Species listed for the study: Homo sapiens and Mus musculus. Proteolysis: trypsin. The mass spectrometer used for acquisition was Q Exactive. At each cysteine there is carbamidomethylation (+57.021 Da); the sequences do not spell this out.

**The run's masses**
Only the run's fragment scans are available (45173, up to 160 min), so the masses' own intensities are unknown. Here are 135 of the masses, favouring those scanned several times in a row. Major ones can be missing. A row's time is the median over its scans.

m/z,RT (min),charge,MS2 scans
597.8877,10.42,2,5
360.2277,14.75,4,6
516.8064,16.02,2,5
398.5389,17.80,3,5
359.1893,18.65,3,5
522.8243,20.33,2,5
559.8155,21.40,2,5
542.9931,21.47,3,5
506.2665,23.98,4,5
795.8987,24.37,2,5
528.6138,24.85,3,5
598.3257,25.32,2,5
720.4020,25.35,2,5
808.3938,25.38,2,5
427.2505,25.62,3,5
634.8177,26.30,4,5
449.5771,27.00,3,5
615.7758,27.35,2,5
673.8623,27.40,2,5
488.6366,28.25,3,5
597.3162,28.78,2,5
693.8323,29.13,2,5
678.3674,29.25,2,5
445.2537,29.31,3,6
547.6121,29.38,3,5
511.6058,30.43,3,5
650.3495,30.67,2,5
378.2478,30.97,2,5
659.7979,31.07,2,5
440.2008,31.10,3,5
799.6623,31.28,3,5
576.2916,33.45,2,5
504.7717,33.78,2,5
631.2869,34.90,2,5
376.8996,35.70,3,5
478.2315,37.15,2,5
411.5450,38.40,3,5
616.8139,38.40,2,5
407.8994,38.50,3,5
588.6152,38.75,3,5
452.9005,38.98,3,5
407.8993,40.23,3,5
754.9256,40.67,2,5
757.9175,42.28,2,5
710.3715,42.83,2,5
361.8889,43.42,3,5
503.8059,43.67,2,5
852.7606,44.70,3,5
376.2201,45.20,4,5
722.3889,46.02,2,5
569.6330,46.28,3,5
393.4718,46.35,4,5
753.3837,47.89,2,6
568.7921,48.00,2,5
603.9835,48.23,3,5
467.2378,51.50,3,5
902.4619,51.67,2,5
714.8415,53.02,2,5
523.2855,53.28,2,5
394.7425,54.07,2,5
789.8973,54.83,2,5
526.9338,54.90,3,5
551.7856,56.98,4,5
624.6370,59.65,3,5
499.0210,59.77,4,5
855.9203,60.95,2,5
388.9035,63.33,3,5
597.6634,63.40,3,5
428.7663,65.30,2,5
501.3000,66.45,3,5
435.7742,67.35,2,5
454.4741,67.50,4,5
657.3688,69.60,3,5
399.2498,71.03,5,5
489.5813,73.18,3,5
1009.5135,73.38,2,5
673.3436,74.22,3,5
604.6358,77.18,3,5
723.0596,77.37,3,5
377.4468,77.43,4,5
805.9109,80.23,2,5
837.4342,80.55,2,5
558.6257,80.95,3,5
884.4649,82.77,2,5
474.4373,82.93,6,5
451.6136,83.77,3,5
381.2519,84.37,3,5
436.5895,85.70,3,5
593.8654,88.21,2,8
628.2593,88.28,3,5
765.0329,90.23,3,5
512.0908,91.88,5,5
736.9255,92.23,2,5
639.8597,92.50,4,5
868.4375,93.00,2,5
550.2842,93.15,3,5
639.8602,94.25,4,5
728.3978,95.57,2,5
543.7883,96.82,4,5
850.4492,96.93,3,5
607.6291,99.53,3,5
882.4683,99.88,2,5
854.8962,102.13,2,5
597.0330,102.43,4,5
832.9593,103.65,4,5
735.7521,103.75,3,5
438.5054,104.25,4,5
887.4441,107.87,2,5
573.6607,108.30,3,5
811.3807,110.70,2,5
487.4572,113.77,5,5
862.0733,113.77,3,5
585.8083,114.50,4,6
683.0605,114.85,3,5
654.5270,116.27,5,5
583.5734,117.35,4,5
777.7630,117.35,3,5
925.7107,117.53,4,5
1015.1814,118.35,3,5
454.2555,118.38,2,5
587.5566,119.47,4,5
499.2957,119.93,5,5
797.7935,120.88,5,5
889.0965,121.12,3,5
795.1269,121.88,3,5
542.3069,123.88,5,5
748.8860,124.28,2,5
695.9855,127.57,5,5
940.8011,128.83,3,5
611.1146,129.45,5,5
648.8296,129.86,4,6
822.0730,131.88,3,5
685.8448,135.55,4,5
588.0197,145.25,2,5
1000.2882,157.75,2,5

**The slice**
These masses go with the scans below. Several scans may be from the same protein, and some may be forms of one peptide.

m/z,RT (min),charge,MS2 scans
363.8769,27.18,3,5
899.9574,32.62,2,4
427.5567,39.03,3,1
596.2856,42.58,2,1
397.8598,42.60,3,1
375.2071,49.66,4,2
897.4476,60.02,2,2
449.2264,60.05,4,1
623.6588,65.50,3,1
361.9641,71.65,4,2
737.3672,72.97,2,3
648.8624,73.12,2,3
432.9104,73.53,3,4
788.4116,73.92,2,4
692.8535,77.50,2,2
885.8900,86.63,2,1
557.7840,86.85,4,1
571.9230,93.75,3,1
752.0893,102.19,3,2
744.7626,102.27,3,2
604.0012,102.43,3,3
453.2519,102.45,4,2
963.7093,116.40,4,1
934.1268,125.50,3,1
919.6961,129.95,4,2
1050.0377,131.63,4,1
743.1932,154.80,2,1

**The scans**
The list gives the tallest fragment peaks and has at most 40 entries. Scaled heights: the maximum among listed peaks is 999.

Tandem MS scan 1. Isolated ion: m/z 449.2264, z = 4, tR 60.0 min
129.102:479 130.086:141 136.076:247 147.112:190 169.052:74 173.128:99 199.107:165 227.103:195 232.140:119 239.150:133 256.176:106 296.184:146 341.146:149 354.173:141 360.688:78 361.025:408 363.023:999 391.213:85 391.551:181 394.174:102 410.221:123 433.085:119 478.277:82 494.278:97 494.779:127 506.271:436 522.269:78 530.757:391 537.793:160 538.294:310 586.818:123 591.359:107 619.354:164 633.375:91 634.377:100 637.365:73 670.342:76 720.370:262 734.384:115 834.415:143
Identified fragments: y1-H2O at 129.102; y1-NH3 at 130.086; imm Y at 136.076; y1 at 147.112; b2-NH3 at 239.150; b2 at 256.176; internal-PEN at 341.146; y9 3+ at 354.173; y6 2+ at 360.688; y3 at 394.174; a4 at 478.277; b4 at 506.271; y4 at 522.269; y9 2+ at 530.757; a5 at 591.359; b5 at 619.354; y6 at 720.370; b6 at 734.384; y7 at 834.415
Leading candidate: VRYSLDPENPTKSCK
Reliability: almost certain, 99%
From: Large ribosomal subunit protein uL22 (RPL17, P18621)

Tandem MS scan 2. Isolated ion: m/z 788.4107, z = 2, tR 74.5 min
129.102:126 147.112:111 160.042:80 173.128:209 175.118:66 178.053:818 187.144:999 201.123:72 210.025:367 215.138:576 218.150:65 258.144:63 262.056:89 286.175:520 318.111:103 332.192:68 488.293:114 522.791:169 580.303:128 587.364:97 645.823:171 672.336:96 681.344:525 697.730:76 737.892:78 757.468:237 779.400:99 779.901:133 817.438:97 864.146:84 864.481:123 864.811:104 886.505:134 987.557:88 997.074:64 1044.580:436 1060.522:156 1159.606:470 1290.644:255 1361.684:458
Identified fragments: y1-H2O at 129.102; y1 at 147.112; a2 at 187.144; b2 at 215.138; y2-NH3 at 258.144; b3 at 286.175; internal-AMD at 318.111; y3 at 332.192; y4 at 488.293; y10 2+ at 522.791; y11 2+ at 580.303; y5 at 587.364; y12 2+ at 645.823; y13-H2O 2+ at 672.336; y13 2+ at 681.344; y14 2+ at 737.892; y7 at 757.468; precursor-H2O 2+ at 779.400; precursor-NH3 2+ at 779.901; y8 at 886.505; y9 at 987.557; y10 at 1044.580; y11 at 1159.606; y12 at 1290.644; y13 at 1361.684
Leading candidate: TIAMDGTEGLVRGQK
Reliability: almost certain, 99%
From: ATP synthase F(1) complex subunit beta, mitochondrial (ATP5F1B, P06576)

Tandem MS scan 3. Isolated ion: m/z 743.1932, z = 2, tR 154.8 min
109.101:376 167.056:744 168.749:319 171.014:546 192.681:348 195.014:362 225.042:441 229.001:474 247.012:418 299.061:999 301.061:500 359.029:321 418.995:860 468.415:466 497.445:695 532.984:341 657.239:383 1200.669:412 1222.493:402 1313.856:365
Identified fragments: -
Leading candidate: none found

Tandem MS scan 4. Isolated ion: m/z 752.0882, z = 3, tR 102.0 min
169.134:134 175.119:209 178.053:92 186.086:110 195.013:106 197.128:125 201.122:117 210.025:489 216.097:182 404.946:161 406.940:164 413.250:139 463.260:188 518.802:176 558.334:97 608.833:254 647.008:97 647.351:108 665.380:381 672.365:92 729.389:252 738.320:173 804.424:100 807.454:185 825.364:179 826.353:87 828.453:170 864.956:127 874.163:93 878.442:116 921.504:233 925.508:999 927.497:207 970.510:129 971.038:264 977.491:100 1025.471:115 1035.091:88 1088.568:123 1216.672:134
Identified fragments: internal-PV-CO at 169.134; y1 at 175.119; b2 at 186.086; internal-PV at 197.128; internal-SGA at 216.097; b4 at 413.250; y9 2+ at 463.260; b12 2+ at 608.833; b13 2+ at 665.380; y6 at 672.365; y7 at 729.389; y8 at 828.453; y17 2+ at 864.956; b9 at 878.442; y18 2+ at 921.504; y9 at 925.508; y19 2+ at 971.038; y20 2+ at 1035.091; b11 at 1088.568; b12 at 1216.672
Leading candidate: GQKVLDSGAPIKIPVGPETLGR + a sodium ion in place of a proton (+21.982 Da) (site open)
Reliability: highly likely, 90%
From: ATP synthase F(1) complex subunit beta, mitochondrial (ATP5F1B, P06576)

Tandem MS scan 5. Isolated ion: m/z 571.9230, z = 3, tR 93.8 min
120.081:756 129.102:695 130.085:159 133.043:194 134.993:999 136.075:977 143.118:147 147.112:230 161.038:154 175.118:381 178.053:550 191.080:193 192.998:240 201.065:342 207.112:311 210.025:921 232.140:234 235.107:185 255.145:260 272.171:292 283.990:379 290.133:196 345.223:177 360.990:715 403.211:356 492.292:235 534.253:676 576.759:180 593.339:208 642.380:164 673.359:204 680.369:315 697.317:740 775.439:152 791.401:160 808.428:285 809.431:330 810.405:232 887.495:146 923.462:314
Identified fragments: imm F at 120.081; a1 at 133.043; imm Y at 136.075; y1 at 175.118; y2-NH3 at 255.145; y2 at 272.171; y3 at 403.211; y4 at 534.253; y5 at 697.317; y6 at 810.405
Leading candidate: CFDHSKELYMMPR
Reliability: almost certain, 99%
From: Surfeit locus protein 1 (SURF1, Q15526)

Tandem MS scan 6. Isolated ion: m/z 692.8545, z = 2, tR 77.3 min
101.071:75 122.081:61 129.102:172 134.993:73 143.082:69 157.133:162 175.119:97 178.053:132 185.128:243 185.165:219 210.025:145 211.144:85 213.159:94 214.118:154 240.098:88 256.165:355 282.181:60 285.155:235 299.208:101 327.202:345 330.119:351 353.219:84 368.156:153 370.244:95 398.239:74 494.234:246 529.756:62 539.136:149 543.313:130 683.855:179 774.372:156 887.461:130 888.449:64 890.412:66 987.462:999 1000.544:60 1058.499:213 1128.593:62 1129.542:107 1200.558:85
Identified fragments: internal-AA at 143.082; a2 at 157.133; y1 at 175.119; b2 at 185.128; internal-AAA at 214.118; b3 at 256.165; a4 at 299.208; b4 at 327.202; a5 at 370.244; b5 at 398.239; y9 2+ at 494.234; y10 2+ at 529.756; y8 at 890.412; y9 at 987.462; y10 at 1058.499; y11 at 1129.542
Leading candidate: ALAAAPSSNGSPWR
Reliability: highly likely, 90%
From: Large ribosomal subunit protein mL46 (MRPL46, Q9H2W6)

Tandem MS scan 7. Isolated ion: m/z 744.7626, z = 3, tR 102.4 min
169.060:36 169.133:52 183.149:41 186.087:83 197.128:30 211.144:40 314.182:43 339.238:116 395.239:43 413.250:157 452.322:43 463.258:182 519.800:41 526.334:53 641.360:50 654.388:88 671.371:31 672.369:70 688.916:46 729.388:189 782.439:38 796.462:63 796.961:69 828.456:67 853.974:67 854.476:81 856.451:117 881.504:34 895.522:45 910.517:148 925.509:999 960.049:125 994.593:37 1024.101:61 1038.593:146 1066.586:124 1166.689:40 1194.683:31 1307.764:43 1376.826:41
Against scan 4, this peptide measures about 21.98 Da lighter. The peaks in common include scan 4's b2, b4, y6, y7, y8, y9 and y9 2+. Shifted by that mass, divided by the ion's charge: scan 4's b9 to 856.451, b11 to 1066.586, b12 to 1194.683, b13 2+ to 654.388, y17 2+ to 853.974.
Identified fragments: b2-NH3 at 169.060; internal-PV-CO at 169.133; internal-PI-CO at 183.149; b2 at 186.087; internal-PV at 197.128; internal-PI at 211.144; b3 at 314.182; internal-PIK at 339.238; b4-H2O at 395.239; b4 at 413.250; internal-PIKI at 452.322; y9 2+ at 463.258; y10 2+ at 519.800; b5 at 526.334; b6 at 641.360; b13 2+ at 654.388; y6 at 672.369; y13 2+ at 688.916; y7 at 729.388; y16 2+ at 796.462; y16 2+ isotope at 796.961; y8 at 828.456; y17 2+ at 853.974; y17 2+ isotope at 854.476; b9 at 856.451; y18 2+ at 910.517; y9 at 925.509; y19 2+ at 960.049; y20 2+ at 1024.101; y10 at 1038.593; b11 at 1066.586; y11 at 1166.689; b12 at 1194.683; b13 at 1307.764; y13 at 1376.826
Leading candidate: GQKVLDSGAPIKIPVGPETLGR
Reliability: almost certain, 99%
From: ATP synthase F(1) complex subunit beta, mitochondrial (ATP5F1B, P06576)

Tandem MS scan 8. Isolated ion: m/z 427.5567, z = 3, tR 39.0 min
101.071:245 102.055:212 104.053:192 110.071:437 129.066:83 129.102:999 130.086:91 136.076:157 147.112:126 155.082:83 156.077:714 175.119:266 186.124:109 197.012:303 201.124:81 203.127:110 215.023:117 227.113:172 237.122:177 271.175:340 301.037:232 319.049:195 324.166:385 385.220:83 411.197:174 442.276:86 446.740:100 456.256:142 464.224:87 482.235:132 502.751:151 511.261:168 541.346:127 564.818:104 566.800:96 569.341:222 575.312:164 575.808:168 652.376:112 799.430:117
Identified fragments: imm E at 102.055; imm H at 110.071; y1 at 156.077; a2 at 201.124; y2 at 227.113; y3 at 324.166; b3 at 385.220; y4 at 411.197; internal-RAIT at 442.276; b4 at 456.256; y5-H2O at 464.224; y5 at 482.235; a5 at 541.346; b5 at 569.341; b6-H2O at 652.376; b7 at 799.430
Leading candidate: VERAITEASPAH
Reliability: almost certain, 99%
From: Prostaglandin E synthase 2 (PTGES2, Q9H7Z7)

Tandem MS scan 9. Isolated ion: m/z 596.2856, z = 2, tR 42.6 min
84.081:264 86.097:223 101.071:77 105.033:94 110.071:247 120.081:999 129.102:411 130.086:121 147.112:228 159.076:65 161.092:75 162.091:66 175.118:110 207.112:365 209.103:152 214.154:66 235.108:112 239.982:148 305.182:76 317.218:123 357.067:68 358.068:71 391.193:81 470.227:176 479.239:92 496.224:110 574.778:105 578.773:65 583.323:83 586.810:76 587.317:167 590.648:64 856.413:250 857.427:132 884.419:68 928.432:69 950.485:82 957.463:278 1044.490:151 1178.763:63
Identified fragments: imm K-NH3 at 84.081; imm L/I at 86.097; imm H at 110.071; imm F at 120.081; y1-H2O at 129.102; y1-NH3 at 130.086; y1 at 147.112; internal-TG at 159.076; a2 at 207.112; b2 at 235.108; y3 at 317.218; y7-H2O 2+ at 391.193; y9-H2O 2+ at 470.227; y9 2+ at 479.239; y5 at 583.323; y8 at 856.413; y9 at 957.463; y10 at 1044.490
Leading candidate: FSTGTDEHGLK
Reliability: almost certain, 99%
From: Methionine--tRNA ligase, mitochondrial (MARS2, Q96GW9)

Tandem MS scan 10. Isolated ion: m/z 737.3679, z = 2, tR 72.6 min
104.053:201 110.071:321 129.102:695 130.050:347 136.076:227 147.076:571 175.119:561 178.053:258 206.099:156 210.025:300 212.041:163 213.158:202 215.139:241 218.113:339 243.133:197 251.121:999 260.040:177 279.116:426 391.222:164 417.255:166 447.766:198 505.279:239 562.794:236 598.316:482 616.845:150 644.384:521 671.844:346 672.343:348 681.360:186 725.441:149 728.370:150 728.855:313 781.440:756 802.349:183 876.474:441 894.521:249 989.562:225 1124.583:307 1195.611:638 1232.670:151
Identified fragments: imm M at 104.053; imm H at 110.071; y1 at 175.119; a2 at 251.121; b2 at 279.116; y6 2+ at 391.222; y3 at 417.255; y7 2+ at 447.766; y8 2+ at 505.279; y9 2+ at 562.794; y10 2+ at 598.316; y5 at 644.384; y11 2+ at 671.844; y11 2+ isotope at 672.343; precursor-H2O 2+ at 728.370; precursor-NH3 2+ at 728.855; y6 at 781.440; y7 at 894.521; y9 at 1124.583; y10 at 1195.611
Leading candidate: MFADDLHNLNKR
Reliability: almost certain, 99%
From: Large ribosomal subunit protein mL51 (MRPL51, Q4U2R6)

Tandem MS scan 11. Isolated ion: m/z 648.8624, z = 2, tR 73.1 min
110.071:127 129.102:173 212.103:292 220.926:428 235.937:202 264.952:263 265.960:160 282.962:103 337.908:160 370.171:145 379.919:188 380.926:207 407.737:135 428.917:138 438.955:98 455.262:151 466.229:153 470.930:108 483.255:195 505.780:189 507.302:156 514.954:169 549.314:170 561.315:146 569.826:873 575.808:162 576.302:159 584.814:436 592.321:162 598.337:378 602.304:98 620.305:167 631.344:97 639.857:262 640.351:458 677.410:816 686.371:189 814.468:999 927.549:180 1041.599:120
Identified fragments: imm H at 110.071; y1-H2O at 129.102; internal-PN at 212.103; b4 at 370.171; y7 2+ at 407.737; a5 at 455.262; b5-NH3 at 466.229; b5 at 483.255; y4 at 507.302; y10-NH3 2+ at 561.315; y10 2+ at 569.826; b11 2+ at 575.808; y11 2+ at 598.337; b6-H2O at 602.304; precursor-H2O 2+ at 639.857; precursor-NH3 2+ at 640.351; y6 at 677.410; y7 at 814.468; y8 at 927.549; y9 at 1041.599
Leading candidate: TGPNLHGLFGRK
Reliability: almost certain, 99%
From: Cytochrome c (CYCS, P99999)

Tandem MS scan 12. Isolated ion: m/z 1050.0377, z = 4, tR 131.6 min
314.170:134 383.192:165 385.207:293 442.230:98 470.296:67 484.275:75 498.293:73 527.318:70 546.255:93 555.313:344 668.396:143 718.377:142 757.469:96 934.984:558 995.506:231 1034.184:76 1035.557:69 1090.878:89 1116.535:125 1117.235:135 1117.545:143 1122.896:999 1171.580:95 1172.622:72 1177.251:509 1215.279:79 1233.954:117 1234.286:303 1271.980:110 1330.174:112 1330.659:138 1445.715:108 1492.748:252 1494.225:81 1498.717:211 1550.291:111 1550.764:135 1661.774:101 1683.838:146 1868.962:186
Identified fragments: internal-IAE at 314.170; internal-PAVD at 383.192; b4 at 385.207; a5 at 470.296; b5 at 498.293; a6 at 527.318; b6 at 555.313; b7 at 668.396; y7 at 757.469; y17 2+ at 934.984; y27 3+ at 995.506; y9 at 1035.557; y31 3+ at 1122.896; y10 at 1172.622; y32 3+ at 1177.251; y34 3+ at 1233.954; y34 3+ isotope at 1234.286; y24 2+ at 1330.174; y13 at 1445.715; y27 2+ at 1492.748; y31 2+ at 1683.838; y17 at 1868.962
Leading candidate: AIAELGIYPAVDPLDSTSRIMDPNIVGSEHYDVARGVQK
Reliability: highly likely, 90%
From: ATP synthase F(1) complex subunit beta, mitochondrial (ATP5F1B, P06576)

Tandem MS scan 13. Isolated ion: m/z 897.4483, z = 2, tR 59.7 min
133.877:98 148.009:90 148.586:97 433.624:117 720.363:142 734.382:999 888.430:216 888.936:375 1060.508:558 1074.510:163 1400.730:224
Identified fragments: y6 at 720.363; b6 at 734.382; precursor-H2O 2+ at 888.430; precursor-NH3 2+ at 888.936; y9 at 1060.508; b9 at 1074.510; b12 at 1400.730
Leading candidate: VRYSLDPENPTKSCK
Reliability: about even, 60%
From: Large ribosomal subunit protein uL22 (RPL17, P18621), if the peptide is right

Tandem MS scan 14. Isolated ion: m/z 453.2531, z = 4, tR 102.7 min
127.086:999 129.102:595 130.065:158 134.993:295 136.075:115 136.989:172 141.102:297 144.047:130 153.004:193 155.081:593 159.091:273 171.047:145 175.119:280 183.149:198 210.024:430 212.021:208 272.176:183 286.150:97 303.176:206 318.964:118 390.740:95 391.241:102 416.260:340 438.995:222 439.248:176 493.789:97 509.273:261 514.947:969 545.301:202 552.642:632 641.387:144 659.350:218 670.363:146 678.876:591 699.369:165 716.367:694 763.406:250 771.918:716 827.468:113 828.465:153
Identified fragments: a2 at 127.086; b2 at 155.081; imm W at 159.091; y1 at 175.119; y2-NH3 at 286.150; y2 at 303.176; y3 at 416.260; y14 4+ at 438.995; y14 4+ isotope at 439.248; y12 3+ at 514.947; y4 at 545.301; y13 3+ at 552.642; y5 at 659.350; y11-NH3 2+ at 670.363; y11 2+ at 678.876; y6 at 716.367; y12-NH3 2+ at 763.406; y12 2+ at 771.918; y13 2+ at 828.465
Leading candidate: GPIWLRGWKGNELQR
Reliability: almost certain, 99%
From: Large ribosomal subunit protein mL51 (MRPL51, Q4U2R6)

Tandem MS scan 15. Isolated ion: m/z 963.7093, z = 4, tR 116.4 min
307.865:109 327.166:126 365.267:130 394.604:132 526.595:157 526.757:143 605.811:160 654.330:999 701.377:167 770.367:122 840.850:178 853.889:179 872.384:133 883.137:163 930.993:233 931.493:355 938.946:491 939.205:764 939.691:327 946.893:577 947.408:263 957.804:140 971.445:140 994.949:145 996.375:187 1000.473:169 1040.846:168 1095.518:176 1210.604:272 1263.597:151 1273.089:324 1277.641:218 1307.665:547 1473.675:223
Identified fragments: -
Leading candidate: no peptide assigned

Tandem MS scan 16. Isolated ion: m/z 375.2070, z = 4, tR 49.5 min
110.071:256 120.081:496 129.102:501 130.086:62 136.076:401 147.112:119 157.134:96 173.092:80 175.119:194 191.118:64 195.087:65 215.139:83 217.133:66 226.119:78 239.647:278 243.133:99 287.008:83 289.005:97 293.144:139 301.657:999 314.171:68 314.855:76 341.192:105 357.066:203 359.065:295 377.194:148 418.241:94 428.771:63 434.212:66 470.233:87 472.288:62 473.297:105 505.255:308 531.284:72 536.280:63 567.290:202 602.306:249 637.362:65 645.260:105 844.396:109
Identified fragments: imm H at 110.071; y1-H2O at 129.102; y1-NH3 at 130.086; imm Y at 136.076; y1 at 147.112; a2 at 215.139; b2 at 243.133; b3 at 314.171; y3 at 341.192; y4 at 470.233; y9 2+ at 536.280; y5 at 567.290; y7 at 844.396
Leading candidate: IEAIVKNYPEGHK
Reliability: almost certain, 99%
From: NADH dehydrogenase [ubiquinone] flavoprotein 2, mitochondrial (NDUFV2, P19404)

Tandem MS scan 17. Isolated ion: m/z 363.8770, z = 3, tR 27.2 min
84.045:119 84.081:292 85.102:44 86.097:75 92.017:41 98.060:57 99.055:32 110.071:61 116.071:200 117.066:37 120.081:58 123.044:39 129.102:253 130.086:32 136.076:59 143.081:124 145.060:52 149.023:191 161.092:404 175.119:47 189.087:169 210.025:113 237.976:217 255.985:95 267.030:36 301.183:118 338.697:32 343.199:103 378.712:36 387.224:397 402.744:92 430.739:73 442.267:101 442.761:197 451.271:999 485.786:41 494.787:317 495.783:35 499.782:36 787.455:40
Identified fragments: imm K-NH3 at 84.081; imm F at 120.081; y1-H2O at 129.102; y1-NH3 at 130.086; a2 at 161.092; b2 at 189.087; y7 3+ at 301.183; y6 2+ at 402.744; y7-H2O 2+ at 442.267; y7-NH3 2+ at 442.761; y7 2+ at 451.271; y8-H2O 2+ at 485.786; y8 2+ at 494.787; y6-NH3 at 787.455
Leading candidate: TSPTFRRPK
Reliability: highly likely, 90%
From: Large ribosomal subunit protein uL23 (RPL23A, P62750)

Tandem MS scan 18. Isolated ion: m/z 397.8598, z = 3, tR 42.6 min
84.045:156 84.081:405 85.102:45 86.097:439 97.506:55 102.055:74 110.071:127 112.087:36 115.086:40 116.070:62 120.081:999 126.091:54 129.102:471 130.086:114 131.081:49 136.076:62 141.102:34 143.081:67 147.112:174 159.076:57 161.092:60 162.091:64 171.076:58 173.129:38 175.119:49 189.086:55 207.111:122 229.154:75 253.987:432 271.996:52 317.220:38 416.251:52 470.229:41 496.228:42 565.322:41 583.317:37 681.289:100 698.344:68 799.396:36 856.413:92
Same neutral mass as scan 9, at another charge and at about the same time. The peaks in common include that scan's y1, y3, y5 and y8.
Identified fragments: imm E-H2O at 84.045; imm K-NH3 at 84.081; imm L/I at 86.097; imm E at 102.055; imm H at 110.071; imm F at 120.081; y1-H2O at 129.102; y1-NH3 at 130.086; internal-TG-CO at 131.081; y1 at 147.112; internal-TG at 159.076; internal-ST-CO at 161.092; internal-ST-H2O at 171.076; internal-ST at 189.086; a2 at 207.111; y3 at 317.220; y9-H2O 2+ at 470.229; y5 at 583.317; y6 at 698.344; y7 at 799.396; y8 at 856.413
Leading candidate: FSTGTDEHGLK
Reliability: almost certain, 99%
From: Methionine--tRNA ligase, mitochondrial (MARS2, Q96GW9)

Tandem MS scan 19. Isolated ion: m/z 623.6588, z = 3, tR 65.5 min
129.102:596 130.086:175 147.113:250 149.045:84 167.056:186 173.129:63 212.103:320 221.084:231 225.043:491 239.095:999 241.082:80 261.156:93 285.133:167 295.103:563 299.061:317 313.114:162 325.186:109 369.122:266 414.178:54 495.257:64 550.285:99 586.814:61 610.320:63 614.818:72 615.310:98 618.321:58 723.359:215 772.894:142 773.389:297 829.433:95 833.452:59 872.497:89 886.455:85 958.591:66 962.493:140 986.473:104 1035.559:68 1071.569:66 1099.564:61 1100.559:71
Identified fragments: y1-H2O at 129.102; y1-NH3 at 130.086; y1 at 147.113; b2 at 212.103; b3 at 325.186; y10 2+ at 586.814; y13 2+ at 723.359; y14 2+ at 772.894; y15 2+ at 829.433; y8 at 872.497; y16 2+ at 886.455; y9 at 1035.559
Leading candidate: PNIVGSEHYDVARGVQK
Reliability: almost certain, 99%
From: ATP synthase F(1) complex subunit beta, mitochondrial (ATP5F1B, P06576)

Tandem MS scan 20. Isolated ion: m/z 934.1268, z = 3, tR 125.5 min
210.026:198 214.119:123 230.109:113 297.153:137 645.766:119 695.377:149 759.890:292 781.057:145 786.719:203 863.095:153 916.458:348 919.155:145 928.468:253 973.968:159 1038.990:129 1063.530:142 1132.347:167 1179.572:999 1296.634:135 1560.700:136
Identified fragments: b3 at 214.119; b4-H2O at 297.153; y11 2+ at 695.377; y12 2+ at 759.890; y15 2+ at 916.458; precursor-NH3 3+ at 928.468; y16 2+ at 973.968; y20 2+ at 1179.572
Leading candidate: AAATQPDAKDTPDEPWAFPAREFLR
Reliability: highly likely, 90%
From: Staphylococcal nuclease domain-containing protein 1 (SND1, Q7KZF4)

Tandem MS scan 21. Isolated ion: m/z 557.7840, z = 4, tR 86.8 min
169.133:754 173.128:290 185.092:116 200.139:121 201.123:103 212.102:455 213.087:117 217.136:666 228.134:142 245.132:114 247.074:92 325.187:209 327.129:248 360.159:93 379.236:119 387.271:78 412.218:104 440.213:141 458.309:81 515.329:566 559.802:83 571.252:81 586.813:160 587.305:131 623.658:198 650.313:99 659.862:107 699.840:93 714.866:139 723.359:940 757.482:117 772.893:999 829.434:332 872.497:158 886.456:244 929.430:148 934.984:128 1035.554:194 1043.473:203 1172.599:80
Compared with scan 19, this peptide measures about 359.15 Da heavier. The peaks in common include scan 19's y8, y9, y10 2+, y13 2+, y14 2+, y15 2+ and y16 2+. Moved by the same mass: scan 19's b2 to 571.252 (b5 here).
Identified fragments: internal-DP-CO at 185.092; internal-NI-CO at 200.139; internal-PN at 212.102; internal-DP at 213.087; a2 at 217.136; internal-NI at 228.134; b2 at 245.132; internal-MD at 247.074; internal-PNI at 325.187; internal-DPN at 327.129; b3 at 360.159; y7 2+ at 379.236; internal-DPNI at 440.213; b5 at 571.252; y10 2+ at 586.813; y17 3+ at 623.658; y13 2+ at 723.359; y14 2+ at 772.893; y15 2+ at 829.434; y8 at 872.497; y16 2+ at 886.456; y17 2+ at 934.984; y9 at 1035.554; y10 at 1172.599
Leading candidate: IMDPNIVGSEHYDVARGVQK
Reliability: almost certain, 99%
From: ATP synthase F(1) complex subunit beta, mitochondrial (ATP5F1B, P06576)
Another precursor seems to contribute: SLERAEAGDNLGALVR (3+), giving b2 at 201.123; y3 at 387.271; y4 at 458.309; y5 at 515.329; b9 at 929.430; b10 at 1043.473

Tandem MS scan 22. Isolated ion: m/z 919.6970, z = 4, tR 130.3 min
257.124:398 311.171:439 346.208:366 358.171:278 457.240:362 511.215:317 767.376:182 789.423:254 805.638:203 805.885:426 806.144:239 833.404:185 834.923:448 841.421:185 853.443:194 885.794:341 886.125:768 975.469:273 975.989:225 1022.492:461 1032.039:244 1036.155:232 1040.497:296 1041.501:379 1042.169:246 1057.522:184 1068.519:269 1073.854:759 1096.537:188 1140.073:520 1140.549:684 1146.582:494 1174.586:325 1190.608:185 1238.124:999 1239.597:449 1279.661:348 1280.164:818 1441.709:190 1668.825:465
Identified fragments: b3-H2O at 311.171; internal-TQQ at 358.171; b4 at 457.240; internal-PGPSGD at 511.215; y13 2+ at 834.923; y6 at 841.421; y16 2+ at 975.469; y27 3+ at 1022.492; y28 3+ at 1041.501; y29 3+ at 1073.854; y18 2+ at 1096.537; y19 2+ at 1140.073; y21 2+ at 1238.124; y13 at 1668.825
Leading candidate: VTQQPGPSGDSFPVSLESGHPVSWTKEENYIFR
Reliability: highly likely, 90%
From: Methionine--tRNA ligase, mitochondrial (MARS2, Q96GW9)

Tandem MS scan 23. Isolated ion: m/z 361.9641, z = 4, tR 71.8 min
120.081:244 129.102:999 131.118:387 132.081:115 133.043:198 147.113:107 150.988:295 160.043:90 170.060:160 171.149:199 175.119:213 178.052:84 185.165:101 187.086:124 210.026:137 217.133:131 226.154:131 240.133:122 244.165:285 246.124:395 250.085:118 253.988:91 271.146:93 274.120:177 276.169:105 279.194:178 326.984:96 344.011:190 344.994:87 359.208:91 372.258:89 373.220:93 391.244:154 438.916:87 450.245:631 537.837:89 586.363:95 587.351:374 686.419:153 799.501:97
Identified fragments: imm F at 120.081; y1-H2O at 129.102; imm C(cam) at 133.043; y1 at 147.113; y2-H2O at 226.154; y2 at 244.165; a2 at 246.124; b2 at 274.120; y3 at 372.258; internal-PFK at 373.220; y10 3+ at 391.244; y9 2+ at 537.837; y10 2+ at 586.363; y5 at 587.351; y6 at 686.419; y7 at 799.501
Leading candidate: LCPFKLVSQKPK
Reliability: almost certain, 99%
From: Glucosidase 2 subunit beta (PRKCSH, P14314)

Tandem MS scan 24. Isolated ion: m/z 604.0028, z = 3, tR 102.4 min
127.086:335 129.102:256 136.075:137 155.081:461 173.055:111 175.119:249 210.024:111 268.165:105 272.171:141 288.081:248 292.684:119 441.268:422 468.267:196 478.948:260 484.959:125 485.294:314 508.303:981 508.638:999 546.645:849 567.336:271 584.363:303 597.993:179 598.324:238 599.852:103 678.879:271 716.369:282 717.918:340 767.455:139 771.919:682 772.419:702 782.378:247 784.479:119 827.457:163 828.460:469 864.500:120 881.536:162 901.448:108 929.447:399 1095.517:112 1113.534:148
Same neutral mass as scan 14, in a different charge state and at about the same time. Recurring here: that scan's b2, y1, y6, y11 2+, y12 2+ and y13 2+.
Identified fragments: a2 at 127.086; b2 at 155.081; y1 at 175.119; b3 at 268.165; precursor-H2O 3+ at 597.993; precursor-NH3 3+ at 598.324; y11 2+ at 678.879; y6 at 716.369; y12 2+ at 771.919; y12 2+ isotope at 772.419; y13 2+ at 828.460
Leading candidate: GPIWLRGWKGNELQR
Reliability: highly likely, 90%
From: Large ribosomal subunit protein mL51 (MRPL51, Q4U2R6)

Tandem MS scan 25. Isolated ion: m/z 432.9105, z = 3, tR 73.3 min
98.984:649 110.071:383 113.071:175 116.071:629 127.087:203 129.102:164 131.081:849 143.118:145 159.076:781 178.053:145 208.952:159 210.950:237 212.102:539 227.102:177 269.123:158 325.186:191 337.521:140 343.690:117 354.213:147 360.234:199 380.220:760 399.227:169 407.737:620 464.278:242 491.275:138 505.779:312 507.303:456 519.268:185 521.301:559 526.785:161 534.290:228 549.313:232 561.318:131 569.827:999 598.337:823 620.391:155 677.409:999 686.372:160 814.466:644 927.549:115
The same neutral mass as scan 11, at another charge and at about the same time. Shared peaks include that scan's y4, y6, y7, y7 2+, y8, y10 2+ and y11 2+.
Identified fragments: imm H at 110.071; y1-H2O at 129.102; a2 at 131.081; b2 at 159.076; internal-PN at 212.102; internal-GPN at 269.123; internal-PNL at 325.186; y3 at 360.234; y10 3+ at 380.220; y7-NH3 2+ at 399.227; y7 2+ at 407.737; y8 2+ at 464.278; y4 at 507.303; internal-PNLHG at 519.268; y9 2+ at 521.301; y10-NH3 2+ at 561.318; y10 2+ at 569.827; y11 2+ at 598.337; y5 at 620.391; y6 at 677.409; y7 at 814.466; y8 at 927.549
Leading candidate: TGPNLHGLFGRK
Reliability: almost certain, 99%
From: Cytochrome c (CYCS, P99999)

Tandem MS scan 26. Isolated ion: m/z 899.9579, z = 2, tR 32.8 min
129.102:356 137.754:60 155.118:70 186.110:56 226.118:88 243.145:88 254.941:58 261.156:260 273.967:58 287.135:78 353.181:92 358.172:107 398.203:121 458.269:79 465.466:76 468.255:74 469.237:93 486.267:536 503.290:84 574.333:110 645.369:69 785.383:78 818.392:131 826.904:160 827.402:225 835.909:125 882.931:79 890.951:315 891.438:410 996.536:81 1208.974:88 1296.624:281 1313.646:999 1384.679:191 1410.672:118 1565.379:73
Identified fragments: y1-H2O at 129.102; internal-APG at 226.118; y2-H2O at 243.145; y2 at 261.156; internal-TGQ at 287.135; internal-TGQA at 358.172; b4-NH3 at 398.203; a5 at 458.269; b5-H2O at 468.255; b5-NH3 at 469.237; b5 at 486.267; y4 at 503.290; y5 at 574.333; y6 at 645.369; y15 2+ at 785.383; b16-NH3 2+ at 818.392; b16 2+ at 826.904; y16-NH3 2+ at 827.402; y16 2+ at 835.909; precursor-H2O 2+ at 890.951; precursor-NH3 2+ at 891.438; b13 at 1296.624; y12 at 1313.646; y13 at 1384.679; b14 at 1410.672
Leading candidate: KTGQAPGYSYTAANKNK
Reliability: almost certain, 99%
From: Cytochrome c (CYCS, P99999)

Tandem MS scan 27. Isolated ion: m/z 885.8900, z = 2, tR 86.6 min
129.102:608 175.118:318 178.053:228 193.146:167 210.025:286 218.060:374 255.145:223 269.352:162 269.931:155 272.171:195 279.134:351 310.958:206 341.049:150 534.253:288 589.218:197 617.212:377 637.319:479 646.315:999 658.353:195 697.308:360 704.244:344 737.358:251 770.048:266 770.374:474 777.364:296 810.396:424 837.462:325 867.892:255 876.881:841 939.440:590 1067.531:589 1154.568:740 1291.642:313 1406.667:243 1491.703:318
Against scan 5, this peptide measures about 57.02 Da heavier. Shared peaks include scan 5's y1, y2, y4, y5 and y6.
Identified fragments: y1 at 175.118; b2 at 218.060; y2-NH3 at 255.145; y2 at 272.171; y4 at 534.253; a5 at 589.218; b5 at 617.212; y10-H2O 2+ at 637.319; y10 2+ at 646.315; y5 at 697.308; b6 at 704.244; y12 2+ at 777.364; y6 at 810.396; precursor-H2O 2+ at 876.881; y7 at 939.440; y8 at 1067.531; y9 at 1154.568; y10 at 1291.642; y11 at 1406.667
Leading candidate: GCFDHSKELYMMPR
Reliability: almost certain, 99%
From: Surfeit locus protein 1 (SURF1, Q15526)

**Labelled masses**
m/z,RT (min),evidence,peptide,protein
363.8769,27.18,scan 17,TSPTFRRPK,RPL23A
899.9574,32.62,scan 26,KTGQAPGYSYTAANKNK,CYCS
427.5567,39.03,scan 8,VERAITEASPAH,PTGES2
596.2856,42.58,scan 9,FSTGTDEHGLK,MARS2
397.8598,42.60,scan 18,FSTGTDEHGLK,MARS2
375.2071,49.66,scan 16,IEAIVKNYPEGHK,NDUFV2
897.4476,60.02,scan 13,VRYSLDPENPTKSCK (uncertain),"RPL17, if the peptide is right"
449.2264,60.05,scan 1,VRYSLDPENPTKSCK,RPL17
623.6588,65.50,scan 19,PNIVGSEHYDVARGVQK,ATP5F1B
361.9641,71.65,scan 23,LCPFKLVSQKPK,PRKCSH
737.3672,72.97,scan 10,MFADDLHNLNKR,MRPL51
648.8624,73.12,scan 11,TGPNLHGLFGRK,CYCS
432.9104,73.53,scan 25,TGPNLHGLFGRK,CYCS
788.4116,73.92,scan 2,TIAMDGTEGLVRGQK,ATP5F1B
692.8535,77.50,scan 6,ALAAAPSSNGSPWR,MRPL46
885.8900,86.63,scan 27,GCFDHSKELYMMPR,SURF1
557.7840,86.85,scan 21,IMDPNIVGSEHYDVARGVQK,ATP5F1B
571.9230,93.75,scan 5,CFDHSKELYMMPR,SURF1
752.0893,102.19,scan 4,GQKVLDSGAPIKIPVGPETLGR with a sodium ion in place of a proton (+21.982 Da) (unlocalised),ATP5F1B
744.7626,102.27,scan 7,GQKVLDSGAPIKIPVGPETLGR,ATP5F1B
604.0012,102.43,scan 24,GPIWLRGWKGNELQR,MRPL51
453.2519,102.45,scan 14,GPIWLRGWKGNELQR,MRPL51
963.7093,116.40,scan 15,unassigned,-
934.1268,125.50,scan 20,AAATQPDAKDTPDEPWAFPAREFLR,SND1
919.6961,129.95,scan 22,VTQQPGPSGDSFPVSLESGHPVSWTKEENYIFR,MARS2
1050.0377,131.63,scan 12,AIAELGIYPAVDPLDSTSRIMDPNIVGSEHYDVARGVQK,ATP5F1B
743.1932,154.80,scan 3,unassigned,-

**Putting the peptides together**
- Scans 2, 4, 7, 12, 19 and 21: 5 peptides of ATP synthase F(1) complex subunit beta, mitochondrial (ATP5F1B, P06576). These scans cover residues 110-143 and 388-426 of its 529 residues.
- Scans 5 and 27: 2 peptides of Surfeit locus protein 1 (SURF1, Q15526). These scans cover residues 124-137 of its 300 residues.
- Scans 9, 18 and 22: 2 peptides of Methionine--tRNA ligase, mitochondrial (MARS2, Q96GW9). These scans cover residues 88-98 and 182-214 of its 593 residues.
- Scans 10, 14 and 24: 2 peptides of Large ribosomal subunit protein mL51 (MRPL51, Q4U2R6). These scans cover residues 76-90 and 102-113 of its 128 residues.
- Scans 11, 25 and 26: 2 peptides of Cytochrome c (CYCS, P99999). These scans cover residues 29-56 of its 105 residues.